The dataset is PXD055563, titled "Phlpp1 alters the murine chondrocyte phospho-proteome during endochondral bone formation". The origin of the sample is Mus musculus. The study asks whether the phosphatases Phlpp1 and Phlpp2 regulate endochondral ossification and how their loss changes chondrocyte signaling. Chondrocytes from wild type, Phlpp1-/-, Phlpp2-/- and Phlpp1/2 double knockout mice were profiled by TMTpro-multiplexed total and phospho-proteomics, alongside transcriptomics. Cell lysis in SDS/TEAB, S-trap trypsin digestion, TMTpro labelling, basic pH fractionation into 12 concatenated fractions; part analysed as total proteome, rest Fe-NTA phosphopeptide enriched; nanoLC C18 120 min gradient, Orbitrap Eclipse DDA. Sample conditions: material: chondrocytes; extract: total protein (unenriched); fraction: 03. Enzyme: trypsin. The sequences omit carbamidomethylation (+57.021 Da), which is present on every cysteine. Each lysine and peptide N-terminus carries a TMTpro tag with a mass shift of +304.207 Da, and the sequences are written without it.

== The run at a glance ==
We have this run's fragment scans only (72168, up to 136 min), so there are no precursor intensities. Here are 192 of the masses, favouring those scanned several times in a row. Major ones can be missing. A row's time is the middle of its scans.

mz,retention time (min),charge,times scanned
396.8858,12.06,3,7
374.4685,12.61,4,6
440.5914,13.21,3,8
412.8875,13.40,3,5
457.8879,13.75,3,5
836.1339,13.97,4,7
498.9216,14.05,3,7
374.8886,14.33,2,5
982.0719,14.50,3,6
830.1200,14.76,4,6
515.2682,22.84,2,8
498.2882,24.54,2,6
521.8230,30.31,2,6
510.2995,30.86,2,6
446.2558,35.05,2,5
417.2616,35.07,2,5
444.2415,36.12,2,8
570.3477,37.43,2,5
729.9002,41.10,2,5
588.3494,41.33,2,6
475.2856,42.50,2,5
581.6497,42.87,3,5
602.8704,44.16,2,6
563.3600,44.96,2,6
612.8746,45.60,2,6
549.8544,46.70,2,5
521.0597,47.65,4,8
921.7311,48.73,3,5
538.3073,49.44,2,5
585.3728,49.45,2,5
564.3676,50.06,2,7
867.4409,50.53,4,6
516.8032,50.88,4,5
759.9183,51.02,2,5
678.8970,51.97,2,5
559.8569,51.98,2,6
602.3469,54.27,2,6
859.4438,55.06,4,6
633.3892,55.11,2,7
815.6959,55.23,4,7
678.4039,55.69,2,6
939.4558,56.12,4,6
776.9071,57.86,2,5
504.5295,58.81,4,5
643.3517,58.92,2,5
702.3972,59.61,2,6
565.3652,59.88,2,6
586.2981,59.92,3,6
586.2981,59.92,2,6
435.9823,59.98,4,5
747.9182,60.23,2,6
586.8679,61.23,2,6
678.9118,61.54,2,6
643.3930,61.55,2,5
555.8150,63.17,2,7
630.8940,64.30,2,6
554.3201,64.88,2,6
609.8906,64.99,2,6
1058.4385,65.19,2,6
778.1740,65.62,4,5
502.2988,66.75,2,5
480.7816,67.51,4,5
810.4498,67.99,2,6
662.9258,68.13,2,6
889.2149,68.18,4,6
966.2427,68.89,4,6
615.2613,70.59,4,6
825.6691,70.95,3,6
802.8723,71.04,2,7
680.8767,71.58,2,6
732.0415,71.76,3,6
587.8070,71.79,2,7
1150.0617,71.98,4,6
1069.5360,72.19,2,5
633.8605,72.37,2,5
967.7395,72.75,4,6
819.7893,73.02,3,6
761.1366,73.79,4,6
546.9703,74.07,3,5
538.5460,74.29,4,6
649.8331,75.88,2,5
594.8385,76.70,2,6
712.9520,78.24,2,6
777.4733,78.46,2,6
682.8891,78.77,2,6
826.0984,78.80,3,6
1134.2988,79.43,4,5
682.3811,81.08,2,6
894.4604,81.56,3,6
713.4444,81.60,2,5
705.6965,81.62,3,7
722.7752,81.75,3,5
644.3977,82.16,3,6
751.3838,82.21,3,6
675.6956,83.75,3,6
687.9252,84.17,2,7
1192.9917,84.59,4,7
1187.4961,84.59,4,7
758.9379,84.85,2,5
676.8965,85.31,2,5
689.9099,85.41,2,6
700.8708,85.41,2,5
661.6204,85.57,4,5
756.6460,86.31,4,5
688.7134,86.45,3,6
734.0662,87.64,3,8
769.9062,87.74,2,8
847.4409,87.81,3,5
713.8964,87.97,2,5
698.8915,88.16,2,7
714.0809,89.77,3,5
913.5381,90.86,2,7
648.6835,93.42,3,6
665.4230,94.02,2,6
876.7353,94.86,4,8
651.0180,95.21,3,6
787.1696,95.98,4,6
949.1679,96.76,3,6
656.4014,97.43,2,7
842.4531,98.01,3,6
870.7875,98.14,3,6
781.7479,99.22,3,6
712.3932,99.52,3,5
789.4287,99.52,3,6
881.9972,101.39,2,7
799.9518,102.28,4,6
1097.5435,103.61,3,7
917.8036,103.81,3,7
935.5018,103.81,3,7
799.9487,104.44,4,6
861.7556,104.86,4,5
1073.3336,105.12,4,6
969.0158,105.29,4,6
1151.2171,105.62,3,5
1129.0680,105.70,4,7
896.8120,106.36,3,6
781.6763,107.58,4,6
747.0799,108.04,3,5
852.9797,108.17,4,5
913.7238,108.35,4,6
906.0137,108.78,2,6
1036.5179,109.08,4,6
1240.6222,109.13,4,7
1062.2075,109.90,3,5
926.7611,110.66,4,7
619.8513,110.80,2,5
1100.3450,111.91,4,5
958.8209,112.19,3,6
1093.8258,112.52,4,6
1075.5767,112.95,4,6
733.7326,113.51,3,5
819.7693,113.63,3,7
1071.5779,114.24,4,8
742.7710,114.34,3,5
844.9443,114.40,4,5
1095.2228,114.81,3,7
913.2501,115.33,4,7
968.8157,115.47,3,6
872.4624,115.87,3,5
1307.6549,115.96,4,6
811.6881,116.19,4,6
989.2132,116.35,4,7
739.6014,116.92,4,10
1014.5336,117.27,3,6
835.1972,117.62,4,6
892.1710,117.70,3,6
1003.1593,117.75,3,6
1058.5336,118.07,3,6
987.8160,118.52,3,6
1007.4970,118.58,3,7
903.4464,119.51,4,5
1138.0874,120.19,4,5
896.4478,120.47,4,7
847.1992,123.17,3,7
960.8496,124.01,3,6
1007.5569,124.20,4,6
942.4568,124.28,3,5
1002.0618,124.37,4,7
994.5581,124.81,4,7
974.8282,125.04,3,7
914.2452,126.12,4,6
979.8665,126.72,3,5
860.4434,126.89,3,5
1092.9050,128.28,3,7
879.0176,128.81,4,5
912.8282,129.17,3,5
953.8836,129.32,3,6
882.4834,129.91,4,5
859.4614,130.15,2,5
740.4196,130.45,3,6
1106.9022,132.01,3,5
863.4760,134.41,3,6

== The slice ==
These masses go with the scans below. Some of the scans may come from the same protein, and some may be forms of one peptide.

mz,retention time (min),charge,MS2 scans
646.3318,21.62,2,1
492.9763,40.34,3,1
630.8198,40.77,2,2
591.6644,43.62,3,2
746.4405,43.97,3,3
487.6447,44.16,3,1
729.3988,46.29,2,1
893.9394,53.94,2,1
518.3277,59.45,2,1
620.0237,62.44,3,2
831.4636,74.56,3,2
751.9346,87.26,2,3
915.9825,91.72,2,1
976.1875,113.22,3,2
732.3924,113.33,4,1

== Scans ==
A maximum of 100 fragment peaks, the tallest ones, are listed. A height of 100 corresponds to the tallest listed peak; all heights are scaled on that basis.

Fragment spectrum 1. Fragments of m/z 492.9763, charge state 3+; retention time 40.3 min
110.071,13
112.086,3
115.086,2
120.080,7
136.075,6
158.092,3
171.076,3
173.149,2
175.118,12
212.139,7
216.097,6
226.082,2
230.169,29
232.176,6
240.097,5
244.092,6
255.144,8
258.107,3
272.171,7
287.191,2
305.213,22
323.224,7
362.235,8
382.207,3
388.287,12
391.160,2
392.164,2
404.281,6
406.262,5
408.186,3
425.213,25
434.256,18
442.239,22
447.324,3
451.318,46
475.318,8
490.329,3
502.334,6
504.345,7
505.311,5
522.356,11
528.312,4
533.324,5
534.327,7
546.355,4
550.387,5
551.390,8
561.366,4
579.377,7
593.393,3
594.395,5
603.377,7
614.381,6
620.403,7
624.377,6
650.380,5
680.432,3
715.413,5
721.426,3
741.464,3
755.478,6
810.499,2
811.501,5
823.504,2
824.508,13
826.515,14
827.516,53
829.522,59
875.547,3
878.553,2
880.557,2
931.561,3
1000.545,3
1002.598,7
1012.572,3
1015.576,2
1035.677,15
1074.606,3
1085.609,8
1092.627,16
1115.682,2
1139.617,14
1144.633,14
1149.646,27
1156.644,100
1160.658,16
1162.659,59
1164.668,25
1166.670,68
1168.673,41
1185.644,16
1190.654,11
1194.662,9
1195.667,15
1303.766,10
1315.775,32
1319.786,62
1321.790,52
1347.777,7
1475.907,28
What it could be:
#1 GIAGKP(ox)GPR - 40%
#2 anything else - 60%
From: Collagen alpha-1(XI) chain (Col11a1, Q61245), if the peptide is right
Ion assignments:
175.118: y1
272.171: y2
442.239: y4
931.561: y6
1002.598: y7
1115.682: y8
362.235: b1
475.318: b2
546.355: b3
603.377: b4
1035.677: b5
158.092: y1-NH3
255.144: y2-NH3
425.213: y4-NH3
447.324: a2
112.086: immonium R-NH3
305.213: tag ion

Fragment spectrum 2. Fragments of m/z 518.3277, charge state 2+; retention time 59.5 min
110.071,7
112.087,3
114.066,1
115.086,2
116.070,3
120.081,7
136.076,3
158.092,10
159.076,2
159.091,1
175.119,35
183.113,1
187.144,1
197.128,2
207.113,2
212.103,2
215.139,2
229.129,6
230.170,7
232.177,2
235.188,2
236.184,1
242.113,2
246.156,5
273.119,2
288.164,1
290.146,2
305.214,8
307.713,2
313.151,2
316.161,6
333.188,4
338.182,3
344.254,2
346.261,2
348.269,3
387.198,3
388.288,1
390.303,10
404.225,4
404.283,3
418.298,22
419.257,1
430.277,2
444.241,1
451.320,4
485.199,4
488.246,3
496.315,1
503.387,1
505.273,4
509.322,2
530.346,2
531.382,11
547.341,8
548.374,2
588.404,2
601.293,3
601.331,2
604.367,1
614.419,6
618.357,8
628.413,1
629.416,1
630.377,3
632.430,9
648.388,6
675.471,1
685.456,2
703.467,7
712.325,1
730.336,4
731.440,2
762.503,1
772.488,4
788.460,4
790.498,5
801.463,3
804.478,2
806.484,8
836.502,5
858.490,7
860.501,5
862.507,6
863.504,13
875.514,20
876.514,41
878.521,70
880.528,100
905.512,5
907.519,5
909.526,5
What it could be:
#1 LLTASAR - 99%
From: Collagen alpha-1(XI) chain (Col11a1, Q61245) (or a close relative)
Ion assignments:
175.119: y1
246.156: y2
333.188: y3
404.225: y4
505.273: y5
618.357: y6
418.298: b1
531.382: b2
632.430: b3
703.467: b4
790.498: b5
158.092: y1-NH3
229.129: y2-NH3
316.161: y3-NH3
387.198: y4-NH3
488.246: y5-NH3
601.331: y6-NH3
614.419: b3-H2O
685.456: b4-H2O
772.488: b5-H2O
390.303: a1
503.387: a2
675.471: a4
762.503: a5
509.322: p-H2O^2+
112.087: immonium R-NH3
305.214: tag ion

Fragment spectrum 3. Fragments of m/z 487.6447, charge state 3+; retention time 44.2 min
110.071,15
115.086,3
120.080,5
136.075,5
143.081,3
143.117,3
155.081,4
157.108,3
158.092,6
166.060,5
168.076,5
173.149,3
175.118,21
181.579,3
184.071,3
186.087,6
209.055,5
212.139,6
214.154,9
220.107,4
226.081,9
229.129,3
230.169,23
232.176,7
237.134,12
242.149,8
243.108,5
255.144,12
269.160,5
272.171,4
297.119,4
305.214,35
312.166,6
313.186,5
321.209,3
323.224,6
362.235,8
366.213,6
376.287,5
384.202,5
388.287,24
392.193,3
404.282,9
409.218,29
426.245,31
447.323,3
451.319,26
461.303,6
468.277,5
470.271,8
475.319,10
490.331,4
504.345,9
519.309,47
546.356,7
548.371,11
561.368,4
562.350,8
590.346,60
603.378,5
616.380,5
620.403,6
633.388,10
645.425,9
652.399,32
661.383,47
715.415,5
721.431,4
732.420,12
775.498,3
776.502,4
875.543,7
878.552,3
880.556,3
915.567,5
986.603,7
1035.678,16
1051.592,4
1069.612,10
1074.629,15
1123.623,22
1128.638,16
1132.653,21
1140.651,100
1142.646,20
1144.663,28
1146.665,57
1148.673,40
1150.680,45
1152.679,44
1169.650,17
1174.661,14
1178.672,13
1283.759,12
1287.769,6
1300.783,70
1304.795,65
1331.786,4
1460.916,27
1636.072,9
What it could be:
#1 GIAGKPGPR - 90%
From: Collagen alpha-1(XI) chain (Col11a1, Q61245)
Ion assignments:
175.118: y1
272.171: y2
426.245: y4
915.567: y6
986.603: y7
362.235: b1
475.319: b2
546.356: b3
603.378: b4
1035.678: b5
157.108: y1-H2O
158.092: y1-NH3
255.144: y2-NH3
312.166: y3-NH3
409.218: y4-NH3
447.323: a2
1460.916: p
305.214: tag ion

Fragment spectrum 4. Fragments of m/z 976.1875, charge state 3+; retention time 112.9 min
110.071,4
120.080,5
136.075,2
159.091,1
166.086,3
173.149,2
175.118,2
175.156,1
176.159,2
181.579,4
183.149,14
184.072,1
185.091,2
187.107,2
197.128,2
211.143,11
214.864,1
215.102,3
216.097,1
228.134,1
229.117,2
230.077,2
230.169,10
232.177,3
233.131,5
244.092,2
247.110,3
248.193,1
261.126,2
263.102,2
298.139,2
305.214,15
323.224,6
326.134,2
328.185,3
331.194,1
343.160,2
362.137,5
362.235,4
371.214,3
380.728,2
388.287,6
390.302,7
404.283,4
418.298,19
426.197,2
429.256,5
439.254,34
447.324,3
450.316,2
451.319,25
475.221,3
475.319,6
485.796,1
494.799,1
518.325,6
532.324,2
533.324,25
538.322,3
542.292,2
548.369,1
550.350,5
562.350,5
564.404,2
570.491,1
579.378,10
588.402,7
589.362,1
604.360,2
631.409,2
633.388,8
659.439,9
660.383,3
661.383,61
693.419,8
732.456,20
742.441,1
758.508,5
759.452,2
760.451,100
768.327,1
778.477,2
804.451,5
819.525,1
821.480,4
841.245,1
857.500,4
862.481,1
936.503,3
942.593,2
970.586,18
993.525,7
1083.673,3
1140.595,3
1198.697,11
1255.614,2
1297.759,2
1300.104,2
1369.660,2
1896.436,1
What it could be:
#1 IDQVPIIDVM(ox)INDFGDQNQK - 99%
From: Collagen alpha-1(XI) chain (Col11a1, Q61245)
Ion assignments:
451.319: y1
579.378: y2
693.419: y3
821.480: y4
936.503: y5
993.525: y6
1140.595: y7
1255.614: y8
1369.660: y9
418.298: b1
533.324: b2
661.383: b3
760.451: b4
857.500: b5
970.586: b6
1083.673: b7
1198.697: b8
1297.759: b9
562.350: y2-NH3
804.451: y4-NH3
742.441: b4-H2O
390.302: a1
633.388: a3
732.456: a4
942.593: a6
183.149: internal-PI-CO
187.107: internal-DV-CO
197.128: internal-VP
211.143: internal-PI
215.102: internal-DV
216.097: internal-DQ-CO
228.134: internal-QV
229.117: internal-ID
230.077: internal-ND
233.131: internal-M(ox)I-CO
244.092: internal-DQ
247.110: internal-VM(ox)
261.126: internal-M(ox)I
263.102: internal-DF
328.185: internal-IDV
343.160: internal-DQV
362.137: internal-DVM(ox)
439.254: internal-PIID
475.221: internal-IDVM(ox)
538.322: internal-PIIDV
120.080: immonium F
305.214: tag ion

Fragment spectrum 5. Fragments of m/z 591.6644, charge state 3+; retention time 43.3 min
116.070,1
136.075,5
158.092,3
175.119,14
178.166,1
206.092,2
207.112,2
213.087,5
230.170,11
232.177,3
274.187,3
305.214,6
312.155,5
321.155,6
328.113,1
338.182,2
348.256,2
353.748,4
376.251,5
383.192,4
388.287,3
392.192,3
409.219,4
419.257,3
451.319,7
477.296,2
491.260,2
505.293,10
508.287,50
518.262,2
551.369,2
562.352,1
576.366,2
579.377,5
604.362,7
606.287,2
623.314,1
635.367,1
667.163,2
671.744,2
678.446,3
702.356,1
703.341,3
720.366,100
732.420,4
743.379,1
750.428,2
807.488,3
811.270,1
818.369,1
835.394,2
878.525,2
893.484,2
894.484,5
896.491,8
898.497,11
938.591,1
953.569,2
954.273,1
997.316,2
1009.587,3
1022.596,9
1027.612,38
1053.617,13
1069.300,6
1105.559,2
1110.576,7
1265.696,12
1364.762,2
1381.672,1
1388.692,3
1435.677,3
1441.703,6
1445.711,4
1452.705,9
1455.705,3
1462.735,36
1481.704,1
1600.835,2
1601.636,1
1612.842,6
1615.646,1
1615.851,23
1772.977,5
What it could be:
#1 NSKDPDVAYR - 99%
From: Collagen alpha-1(XI) chain (Col11a1, Q61245)
Ion assignments:
175.119: y1
338.182: y2
409.219: y3
508.287: y4
623.314: y5
720.366: y6
835.394: y7
419.257: b1
938.591: b3
1053.617: b4
1265.696: b6
1364.762: b7
158.092: y1-NH3
321.155: y2-NH3
392.192: y3-NH3
491.260: y4-NH3
606.287: y5-NH3
702.356: y6-H2O
703.341: y6-NH3
818.369: y7-NH3
1772.977: p
213.087: internal-DP
312.155: internal-PDV
328.113: internal-DPD
383.192: internal-PDVA
635.367: internal-SKD
732.420: internal-SKDP
136.075: immonium Y
305.214: tag ion

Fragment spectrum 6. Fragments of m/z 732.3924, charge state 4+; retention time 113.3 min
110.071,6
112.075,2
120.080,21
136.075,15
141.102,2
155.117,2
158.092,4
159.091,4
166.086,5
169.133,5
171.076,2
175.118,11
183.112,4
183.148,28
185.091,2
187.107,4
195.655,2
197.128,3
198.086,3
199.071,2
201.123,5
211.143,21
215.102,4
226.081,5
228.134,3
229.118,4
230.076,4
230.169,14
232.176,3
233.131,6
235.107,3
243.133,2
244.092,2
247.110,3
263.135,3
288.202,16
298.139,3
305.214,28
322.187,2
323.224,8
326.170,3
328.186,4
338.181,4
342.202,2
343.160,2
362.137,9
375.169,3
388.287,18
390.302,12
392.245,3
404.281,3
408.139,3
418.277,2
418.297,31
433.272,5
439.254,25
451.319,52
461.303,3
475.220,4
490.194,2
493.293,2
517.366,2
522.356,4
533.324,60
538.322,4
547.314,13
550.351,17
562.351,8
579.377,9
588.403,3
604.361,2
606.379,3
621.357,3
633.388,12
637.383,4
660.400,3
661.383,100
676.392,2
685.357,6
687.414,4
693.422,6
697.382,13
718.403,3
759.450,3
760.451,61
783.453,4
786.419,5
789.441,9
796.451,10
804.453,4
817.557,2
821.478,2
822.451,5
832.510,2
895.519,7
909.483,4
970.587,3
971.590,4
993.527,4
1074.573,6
The same neutral mass as scan 4, in a different charge state and at about the same time. Shared peaks include scan 4's b3, b4, b6, y1, y2, y3, y4 and y6.
What it could be:
#1 IDQVPIIDVM(ox)INDFGDQNQK - 99%
From: Collagen alpha-1(XI) chain (Col11a1, Q61245)
Ion assignments:
451.319: y1
579.377: y2
693.422: y3
821.478: y4
993.527: y6
418.297: b1
533.324: b2
661.383: b3
760.451: b4
970.587: b6
562.351: y2-NH3
676.392: y3-NH3
804.453: y4-NH3
390.302: a1
633.388: a3
169.133: internal-VP-CO
183.148: internal-PI-CO
187.107: internal-DV-CO
197.128: internal-VP
201.123: internal-ID-CO
211.143: internal-PI
215.102: internal-DV
228.134: internal-QV
229.118: internal-ID
230.076: internal-ND
244.092: internal-DQ
247.110: internal-VM(ox)
328.186: internal-IDV
342.202: internal-IID
343.160: internal-DQV
362.137: internal-DVM(ox)
375.169: internal-M(ox)IN
439.254: internal-PIID
475.220: internal-IDVM(ox)
490.194: internal-M(ox)IND
538.322: internal-PIIDV
685.357: internal-PIIDVM(ox)
120.080: immonium F
305.214: tag ion
971.590: b6 isotope

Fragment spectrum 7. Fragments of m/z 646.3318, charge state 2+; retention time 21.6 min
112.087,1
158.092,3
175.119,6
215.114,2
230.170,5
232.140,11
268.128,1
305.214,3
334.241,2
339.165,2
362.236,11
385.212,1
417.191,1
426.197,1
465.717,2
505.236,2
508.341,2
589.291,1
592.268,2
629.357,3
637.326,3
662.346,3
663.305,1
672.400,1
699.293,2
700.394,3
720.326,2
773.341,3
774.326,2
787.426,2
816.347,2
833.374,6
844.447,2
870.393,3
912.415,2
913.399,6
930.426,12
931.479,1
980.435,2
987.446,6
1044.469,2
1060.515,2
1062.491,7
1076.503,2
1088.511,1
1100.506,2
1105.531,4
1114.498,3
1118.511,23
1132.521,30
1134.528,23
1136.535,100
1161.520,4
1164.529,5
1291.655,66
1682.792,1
What it could be:
#1 GPP(ox)GASGSEGR - 90%
From: Collagen alpha-1(XI) chain (Col11a1, Q61245)
Ion assignments:
175.119: y1
232.140: y2
505.236: y5
592.268: y6
663.305: y7
720.326: y8
833.374: y9
417.191: y9^2+
930.426: y10
465.717: y10^2+
362.236: b1
629.357: b4
700.394: b5
787.426: b6
844.447: b7
931.479: b8
1060.515: b9
158.092: y1-NH3
215.114: y2-NH3
816.347: y9-NH3
912.415: y10-H2O
913.399: y10-NH3
334.241: a1
672.400: a5
637.326: p-H2O^2+
1291.655: p
268.128: internal-PP(ox)G
339.165: internal-PP(ox)GA
426.197: internal-PP(ox)GAS
112.087: immonium R-NH3
305.214: tag ion

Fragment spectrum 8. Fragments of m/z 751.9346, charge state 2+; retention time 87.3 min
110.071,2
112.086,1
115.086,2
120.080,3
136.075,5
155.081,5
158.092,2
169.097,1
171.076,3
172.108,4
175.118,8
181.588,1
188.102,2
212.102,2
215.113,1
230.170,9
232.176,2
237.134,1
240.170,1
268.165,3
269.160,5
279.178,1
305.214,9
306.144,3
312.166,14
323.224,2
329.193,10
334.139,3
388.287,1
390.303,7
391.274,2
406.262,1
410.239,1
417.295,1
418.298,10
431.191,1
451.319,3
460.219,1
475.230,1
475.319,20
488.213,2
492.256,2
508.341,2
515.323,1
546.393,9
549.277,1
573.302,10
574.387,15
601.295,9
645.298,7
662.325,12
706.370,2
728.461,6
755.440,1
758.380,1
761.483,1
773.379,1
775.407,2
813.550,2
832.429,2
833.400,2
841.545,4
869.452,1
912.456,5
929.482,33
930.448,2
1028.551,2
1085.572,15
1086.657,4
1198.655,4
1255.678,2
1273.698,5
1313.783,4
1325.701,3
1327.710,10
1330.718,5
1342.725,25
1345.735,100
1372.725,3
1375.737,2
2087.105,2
What it could be:
#1 LGVPGLP(ox)GYPGR - 90%
From: Collagen alpha-1(XI) chain (Col11a1, Q61245) (or a close relative)
Ion assignments:
175.118: y1
329.193: y3
492.256: y4
549.277: y5
662.325: y6
775.407: y7
832.429: y8
929.482: y9
1028.551: y10
1085.572: y11
418.298: b1
475.319: b2
574.387: b3
728.461: b5
841.545: b6
158.092: y1-NH3
215.113: y2-NH3
312.166: y3-NH3
475.230: y4-NH3
645.298: y6-NH3
758.380: y7-NH3
912.456: y9-NH3
390.303: a1
546.393: a3
813.550: a6
155.081: internal-PG
171.076: internal-P(ox)G
268.165: internal-PGL
334.139: internal-P(ox)GY
431.191: internal-P(ox)GYP
488.213: internal-P(ox)GYPG
601.295: internal-PGLP(ox)GY
112.086: immonium R-NH3
136.075: immonium Y
305.214: tag ion

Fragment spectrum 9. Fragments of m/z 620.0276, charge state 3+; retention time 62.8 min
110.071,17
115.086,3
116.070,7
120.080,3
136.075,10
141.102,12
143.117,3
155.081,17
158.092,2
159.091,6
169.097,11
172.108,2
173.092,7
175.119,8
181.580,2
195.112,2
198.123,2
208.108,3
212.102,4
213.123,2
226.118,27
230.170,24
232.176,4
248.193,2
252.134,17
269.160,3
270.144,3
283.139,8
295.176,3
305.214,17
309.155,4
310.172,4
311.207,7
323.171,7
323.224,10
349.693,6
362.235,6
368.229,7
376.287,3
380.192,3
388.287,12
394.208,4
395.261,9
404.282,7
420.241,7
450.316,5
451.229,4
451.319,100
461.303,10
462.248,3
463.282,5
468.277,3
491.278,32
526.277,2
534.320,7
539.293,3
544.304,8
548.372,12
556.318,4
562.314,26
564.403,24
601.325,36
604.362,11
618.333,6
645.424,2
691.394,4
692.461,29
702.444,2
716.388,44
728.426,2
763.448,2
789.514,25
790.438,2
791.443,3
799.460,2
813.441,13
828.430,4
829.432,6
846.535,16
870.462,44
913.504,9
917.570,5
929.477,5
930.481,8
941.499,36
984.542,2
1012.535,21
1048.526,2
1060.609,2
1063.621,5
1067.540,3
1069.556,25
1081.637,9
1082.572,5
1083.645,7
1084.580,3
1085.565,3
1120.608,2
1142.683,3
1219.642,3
What it could be:
#1 GEAGPPGAAGPAGIK - 99%
From: Collagen alpha-1(XI) chain (Col11a1, Q61245)
Ion assignments:
451.319: y1
564.403: y2
692.461: y4
789.514: y5
395.261: y5^2+
846.535: y6
917.570: y7
1142.683: y10
362.235: b1
491.278: b2
562.314: b3
716.388: b5
813.441: b6
870.462: b7
941.499: b8
1012.535: b9
1069.556: b10
544.304: b3-H2O
601.325: b4-H2O
1219.642: b12-H2O
463.282: a2
534.320: a3
913.504: a8
984.542: a9
141.102: internal-PA-CO
155.081: internal-GP
169.097: internal-PA
195.112: internal-PP
226.118: internal-AGP
252.134: internal-GPP
283.139: internal-GPAG
309.155: internal-GPPG
323.171: internal-AGPP
394.208: internal-PPGAA
451.229: internal-PPGAAG
305.214: tag ion

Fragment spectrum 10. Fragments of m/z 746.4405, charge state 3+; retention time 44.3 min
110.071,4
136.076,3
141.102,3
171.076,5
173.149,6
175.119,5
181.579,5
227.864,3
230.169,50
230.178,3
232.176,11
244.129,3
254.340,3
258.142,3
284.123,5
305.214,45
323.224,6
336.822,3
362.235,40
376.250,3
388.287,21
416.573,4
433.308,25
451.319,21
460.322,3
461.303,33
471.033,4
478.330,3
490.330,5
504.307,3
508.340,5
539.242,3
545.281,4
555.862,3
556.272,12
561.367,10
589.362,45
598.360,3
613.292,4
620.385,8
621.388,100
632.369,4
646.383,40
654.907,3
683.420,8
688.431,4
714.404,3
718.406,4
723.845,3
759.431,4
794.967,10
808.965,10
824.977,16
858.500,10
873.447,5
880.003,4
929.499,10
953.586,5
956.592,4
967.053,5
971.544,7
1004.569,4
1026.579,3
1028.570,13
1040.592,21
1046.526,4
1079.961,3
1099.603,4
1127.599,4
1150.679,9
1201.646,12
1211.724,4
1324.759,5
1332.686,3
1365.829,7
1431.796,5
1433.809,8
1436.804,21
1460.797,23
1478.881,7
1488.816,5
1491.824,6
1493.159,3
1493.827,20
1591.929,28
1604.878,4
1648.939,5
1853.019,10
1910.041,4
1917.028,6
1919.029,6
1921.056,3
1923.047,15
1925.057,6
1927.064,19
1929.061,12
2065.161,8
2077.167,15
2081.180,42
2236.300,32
What it could be:
#1 GVQGP(ox)P(ox)GPTGKP(ox)GK - 90%
From: Collagen alpha-1(XI) chain (Col11a1, Q61245)
Ion assignments:
451.319: y1
508.340: y2
621.388: y3
555.862: y5^2+
654.907: y7^2+
1365.829: y8
683.420: y8^2+
1478.881: y9
1591.929: y10
1648.939: y11
824.977: y11^2+
362.235: b1
461.303: b2
589.362: b3
646.383: b4
759.431: b5
929.499: b7
1127.599: b9
808.965: b11^2+
490.330: y2-H2O
880.003: y12-H2O^2+
433.308: a2
561.367: a3
1099.603: a9
284.123: internal-GP(ox)P(ox)
539.242: internal-P(ox)P(ox)GPTG
688.431: internal-PTGK
858.500: internal-P(ox)GPTGK
305.214: tag ion

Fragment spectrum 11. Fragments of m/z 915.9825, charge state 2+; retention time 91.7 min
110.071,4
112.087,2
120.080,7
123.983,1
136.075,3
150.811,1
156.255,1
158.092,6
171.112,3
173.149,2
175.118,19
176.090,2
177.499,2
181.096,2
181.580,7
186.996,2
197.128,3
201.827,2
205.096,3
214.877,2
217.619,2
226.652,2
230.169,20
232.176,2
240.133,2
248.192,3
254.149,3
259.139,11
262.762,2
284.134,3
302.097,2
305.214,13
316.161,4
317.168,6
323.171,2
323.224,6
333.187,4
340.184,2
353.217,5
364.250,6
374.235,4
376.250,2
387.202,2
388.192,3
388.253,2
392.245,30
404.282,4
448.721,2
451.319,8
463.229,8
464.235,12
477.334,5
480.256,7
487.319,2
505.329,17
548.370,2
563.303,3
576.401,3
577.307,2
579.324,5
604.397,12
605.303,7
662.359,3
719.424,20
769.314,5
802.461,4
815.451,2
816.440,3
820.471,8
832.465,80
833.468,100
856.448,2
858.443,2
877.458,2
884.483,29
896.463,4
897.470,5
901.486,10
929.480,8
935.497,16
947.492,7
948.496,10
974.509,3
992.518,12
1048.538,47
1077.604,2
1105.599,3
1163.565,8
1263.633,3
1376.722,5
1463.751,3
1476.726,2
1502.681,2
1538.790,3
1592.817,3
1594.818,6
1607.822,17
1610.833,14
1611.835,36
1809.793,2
What it could be:
#1 SIVDTN(deam)GIM(ox)VFGTR - 99%
From: Collagen alpha-1(XI) chain (Col11a1, Q61245)
Ion assignments:
175.118: y1
333.187: y3
480.256: y4
579.324: y5
896.463: y8
392.245: b1
505.329: b2
604.397: b3
719.424: b4
820.471: b5
935.497: b6
992.518: b7
1105.599: b8
158.092: y1-NH3
259.139: y2-NH3
316.161: y3-NH3
463.229: y4-NH3
662.359: y6-CH4SO
832.465: y8-CH4SO
947.492: y9-CH4SO
1048.538: y10-CH4SO
1163.565: y11-CH4SO
487.319: b2-H2O
802.461: b5-H2O
974.509: b7-H2O
364.250: a1
477.334: a2
576.401: a3
1077.604: a8
112.087: immonium R-NH3
120.080: immonium F
305.214: tag ion

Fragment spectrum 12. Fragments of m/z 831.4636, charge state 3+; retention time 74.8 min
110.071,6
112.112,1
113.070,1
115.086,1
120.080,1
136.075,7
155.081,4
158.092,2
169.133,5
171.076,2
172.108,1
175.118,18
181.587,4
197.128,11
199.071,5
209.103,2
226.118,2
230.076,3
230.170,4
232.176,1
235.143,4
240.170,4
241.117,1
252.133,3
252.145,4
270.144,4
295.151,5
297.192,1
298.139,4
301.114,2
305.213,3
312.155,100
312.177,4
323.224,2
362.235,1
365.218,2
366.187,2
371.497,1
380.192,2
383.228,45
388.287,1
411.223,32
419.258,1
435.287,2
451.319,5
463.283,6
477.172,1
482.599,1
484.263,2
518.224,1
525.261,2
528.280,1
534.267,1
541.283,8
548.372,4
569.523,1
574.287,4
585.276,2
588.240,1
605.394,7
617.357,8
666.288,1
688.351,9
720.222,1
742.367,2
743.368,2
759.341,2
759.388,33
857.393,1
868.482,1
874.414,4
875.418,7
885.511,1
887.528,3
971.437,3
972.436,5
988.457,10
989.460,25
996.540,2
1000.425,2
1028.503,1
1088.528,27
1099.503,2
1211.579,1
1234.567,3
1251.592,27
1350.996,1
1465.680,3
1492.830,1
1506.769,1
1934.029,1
What it could be:
#1 GTPGPPGQPGIGGIDGPQGPK - 90%
From: Collagen alpha-1(XI) chain (Col11a1, Q61245)
Ion assignments:
451.319: y1
548.372: y2
605.394: y3
887.528: y6
362.235: b1
463.283: b2
617.357: b4
868.482: b7
996.540: b8
435.287: a2
305.213: tag ion

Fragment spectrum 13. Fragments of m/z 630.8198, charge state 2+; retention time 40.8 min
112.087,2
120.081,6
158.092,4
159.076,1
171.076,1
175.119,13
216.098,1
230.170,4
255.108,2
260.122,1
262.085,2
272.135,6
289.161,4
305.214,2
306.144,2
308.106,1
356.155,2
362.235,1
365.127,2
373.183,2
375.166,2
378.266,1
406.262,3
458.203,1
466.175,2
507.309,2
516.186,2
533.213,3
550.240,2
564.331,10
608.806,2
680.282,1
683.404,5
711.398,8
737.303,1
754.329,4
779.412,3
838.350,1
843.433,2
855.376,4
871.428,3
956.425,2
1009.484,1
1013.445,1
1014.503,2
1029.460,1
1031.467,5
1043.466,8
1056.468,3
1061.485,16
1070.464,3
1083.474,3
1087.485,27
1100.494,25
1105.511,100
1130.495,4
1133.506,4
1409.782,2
What it could be:
#1 TTGFCTNR - 99%
From: Collagen alpha-1(XI) chain (Col11a1, Q61245)
Ion assignments:
175.119: y1
289.161: y2
550.240: y4
754.329: y6
855.376: y7
406.262: b1
507.309: b2
564.331: b3
711.398: b4
871.428: b5
158.092: y1-NH3
272.135: y2-NH3
373.183: y3-NH3
533.213: y4-NH3
680.282: y5-NH3
737.303: y6-NH3
838.350: y7-NH3
378.266: a1
683.404: a4
843.433: a5
306.144: internal-TGF
365.127: internal-GFC
466.175: internal-TGFC
112.087: immonium R-NH3
120.081: immonium F
305.214: tag ion

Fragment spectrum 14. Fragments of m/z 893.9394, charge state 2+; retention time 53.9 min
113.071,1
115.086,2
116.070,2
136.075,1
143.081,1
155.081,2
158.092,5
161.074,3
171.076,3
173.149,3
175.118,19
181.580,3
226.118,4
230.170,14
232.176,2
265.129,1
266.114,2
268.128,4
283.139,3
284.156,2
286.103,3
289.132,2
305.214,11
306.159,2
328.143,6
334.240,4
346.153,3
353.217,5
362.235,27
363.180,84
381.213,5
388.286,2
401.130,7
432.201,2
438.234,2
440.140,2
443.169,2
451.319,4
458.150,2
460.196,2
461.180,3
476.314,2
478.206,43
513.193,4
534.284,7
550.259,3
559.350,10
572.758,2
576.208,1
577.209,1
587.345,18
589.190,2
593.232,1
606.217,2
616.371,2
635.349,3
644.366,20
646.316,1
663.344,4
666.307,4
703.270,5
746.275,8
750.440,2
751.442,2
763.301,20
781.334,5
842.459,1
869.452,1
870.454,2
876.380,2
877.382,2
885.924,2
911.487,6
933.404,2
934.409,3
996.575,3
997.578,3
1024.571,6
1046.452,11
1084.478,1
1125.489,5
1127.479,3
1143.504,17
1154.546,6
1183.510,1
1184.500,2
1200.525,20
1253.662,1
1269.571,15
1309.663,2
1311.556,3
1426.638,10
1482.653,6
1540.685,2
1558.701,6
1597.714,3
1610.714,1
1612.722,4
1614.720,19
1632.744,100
What it could be:
#1 GPQGPP(ox)GLP(ox)GDDGMR - 75%
#2 anything else - 25%
From: Collagen alpha-1(XI) chain (Col11a1, Q61245), if the peptide is right
Ion assignments:
175.118: y1
306.159: y2
363.180: y3
478.206: y4
593.232: y5
763.301: y7
876.380: y8
933.404: y9
1046.452: y10
1143.504: y11
1200.525: y12
362.235: b1
587.345: b3
644.366: b4
911.487: b7
1024.571: b8
1309.663: b11
158.092: y1-NH3
289.132: y2-NH3
346.153: y3-NH3
460.196: y4-H2O
461.180: y4-NH3
576.208: y5-NH3
746.275: y7-NH3
1125.489: y11-H2O
1183.510: y12-NH3
1311.556: y13-NH3
334.240: a1
559.350: a3
616.371: a4
996.575: a8
143.081: internal-P(ox)G-CO
155.081: internal-GP
171.076: internal-P(ox)G
226.118: internal-PQ
268.128: internal-GPP(ox)
283.139: internal-PQG
286.103: internal-P(ox)GD
381.213: internal-PP(ox)GL
401.130: internal-P(ox)GDD
458.150: internal-P(ox)GDDG
550.259: internal-PQGPP(ox)G
589.190: internal-P(ox)GDDGM
305.214: tag ion
997.578: a8 isotope

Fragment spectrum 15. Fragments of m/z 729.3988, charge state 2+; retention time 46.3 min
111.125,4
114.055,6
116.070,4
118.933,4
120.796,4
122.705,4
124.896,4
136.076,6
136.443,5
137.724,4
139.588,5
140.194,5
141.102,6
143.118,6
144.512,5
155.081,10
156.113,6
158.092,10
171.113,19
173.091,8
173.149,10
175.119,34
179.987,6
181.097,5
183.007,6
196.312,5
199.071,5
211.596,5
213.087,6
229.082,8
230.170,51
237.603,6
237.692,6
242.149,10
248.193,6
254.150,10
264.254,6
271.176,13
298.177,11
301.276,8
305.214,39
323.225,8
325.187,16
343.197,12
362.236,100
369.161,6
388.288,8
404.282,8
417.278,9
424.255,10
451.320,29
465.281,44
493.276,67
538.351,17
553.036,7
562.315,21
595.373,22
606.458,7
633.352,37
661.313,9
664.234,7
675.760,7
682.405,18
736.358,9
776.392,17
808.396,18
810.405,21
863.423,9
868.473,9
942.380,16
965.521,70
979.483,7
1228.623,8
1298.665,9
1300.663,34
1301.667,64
What it could be:
#1 GMPGESGSK - 99%
From: Collagen alpha-1(XI) chain (Col11a1, Q61245)
Ion assignments:
451.320: y1
538.351: y2
595.373: y3
682.405: y4
868.473: y6
965.521: y7
362.236: b1
493.276: b2
776.392: b5
863.423: b6
465.281: a2
305.214: tag ion

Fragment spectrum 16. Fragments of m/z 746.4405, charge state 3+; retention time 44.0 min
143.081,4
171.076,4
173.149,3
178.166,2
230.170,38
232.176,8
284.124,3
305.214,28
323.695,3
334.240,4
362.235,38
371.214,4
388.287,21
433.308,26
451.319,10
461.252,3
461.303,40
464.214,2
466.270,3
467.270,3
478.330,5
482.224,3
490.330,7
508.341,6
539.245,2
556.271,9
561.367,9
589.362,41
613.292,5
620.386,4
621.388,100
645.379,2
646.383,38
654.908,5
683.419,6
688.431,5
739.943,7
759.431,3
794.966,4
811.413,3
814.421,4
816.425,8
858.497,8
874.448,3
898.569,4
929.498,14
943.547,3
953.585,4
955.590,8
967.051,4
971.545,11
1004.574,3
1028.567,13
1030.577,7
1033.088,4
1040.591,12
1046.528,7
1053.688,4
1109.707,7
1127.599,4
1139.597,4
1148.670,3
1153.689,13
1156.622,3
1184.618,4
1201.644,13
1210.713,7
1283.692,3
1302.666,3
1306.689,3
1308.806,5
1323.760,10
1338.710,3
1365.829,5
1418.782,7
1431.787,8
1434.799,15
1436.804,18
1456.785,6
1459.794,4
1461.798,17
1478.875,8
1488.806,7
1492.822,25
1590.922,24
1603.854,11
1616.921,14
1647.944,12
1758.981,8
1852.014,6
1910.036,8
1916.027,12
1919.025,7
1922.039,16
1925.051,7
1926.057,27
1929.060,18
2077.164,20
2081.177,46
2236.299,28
Same precursor as scan 10 and at about the same time. Recurring here: scan 10's b9, y1, y2, y3, y7^2+, y8, y8^2+ and y9.
What it could be:
#1 GVQGP(ox)P(ox)GPTGKP(ox)GK - 90%
From: Collagen alpha-1(XI) chain (Col11a1, Q61245)
Ion assignments:
451.319: y1
508.341: y2
621.388: y3
1053.688: y4
1308.806: y7
654.908: y7^2+
1365.829: y8
683.419: y8^2+
1478.875: y9
739.943: y9^2+
362.235: b1
461.303: b2
589.362: b3
646.383: b4
759.431: b5
929.498: b7
1127.599: b9
1184.618: b10
1616.921: b11
490.330: y2-H2O
1758.981: y12-H2O
334.240: a1
433.308: a2
561.367: a3
1156.622: a10
284.124: internal-GP(ox)P(ox)
482.224: internal-P(ox)P(ox)GPT
539.245: internal-P(ox)P(ox)GPTG
688.431: internal-PTGK
858.497: internal-P(ox)GPTGK
305.214: tag ion

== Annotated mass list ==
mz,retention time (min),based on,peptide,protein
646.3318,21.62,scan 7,GPP(ox)GASGSEGR,Col11a1
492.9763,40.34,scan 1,GIAGKP(ox)GPR (only a guess),"Col11a1, if the peptide is right"
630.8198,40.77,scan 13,TTGFCTNR,Col11a1
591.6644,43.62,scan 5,NSKDPDVAYR,Col11a1
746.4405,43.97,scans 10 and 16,GVQGP(ox)P(ox)GPTGKP(ox)GK,Col11a1
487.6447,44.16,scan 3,GIAGKPGPR,Col11a1
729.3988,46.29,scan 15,GMPGESGSK,Col11a1
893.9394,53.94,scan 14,GPQGPP(ox)GLP(ox)GDDGMR (uncertain),"Col11a1, if the peptide is right"
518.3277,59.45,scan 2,LLTASAR,Col11a1 (or a close relative)
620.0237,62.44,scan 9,GEAGPPGAAGPAGIK,Col11a1
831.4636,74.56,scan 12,GTPGPPGQPGIGGIDGPQGPK,Col11a1
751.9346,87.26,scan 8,LGVPGLP(ox)GYPGR,Col11a1 (or a close relative)
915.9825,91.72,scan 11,SIVDTN(deam)GIM(ox)VFGTR,Col11a1
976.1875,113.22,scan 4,IDQVPIIDVM(ox)INDFGDQNQK,Col11a1
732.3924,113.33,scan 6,IDQVPIIDVM(ox)INDFGDQNQK,Col11a1

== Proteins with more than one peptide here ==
- Scans 2, 3, 4, 5, 6, 7, 8, 9, 10, 11, 12, 13, 15 and 16: 12 peptides of Collagen alpha-1(XI) chain (Col11a1, Q61245). These scans cover residues 56-63, 65-74, 195-208, 563-576, 587-595, 656-676, 835-846, 869-877, 1280-1294, 1361-1371, 1699-1705 and 1773-1792 of its 1804 residues. 2 of the peptides could also come from a close relative. Scans 1 and 14 may belong here too.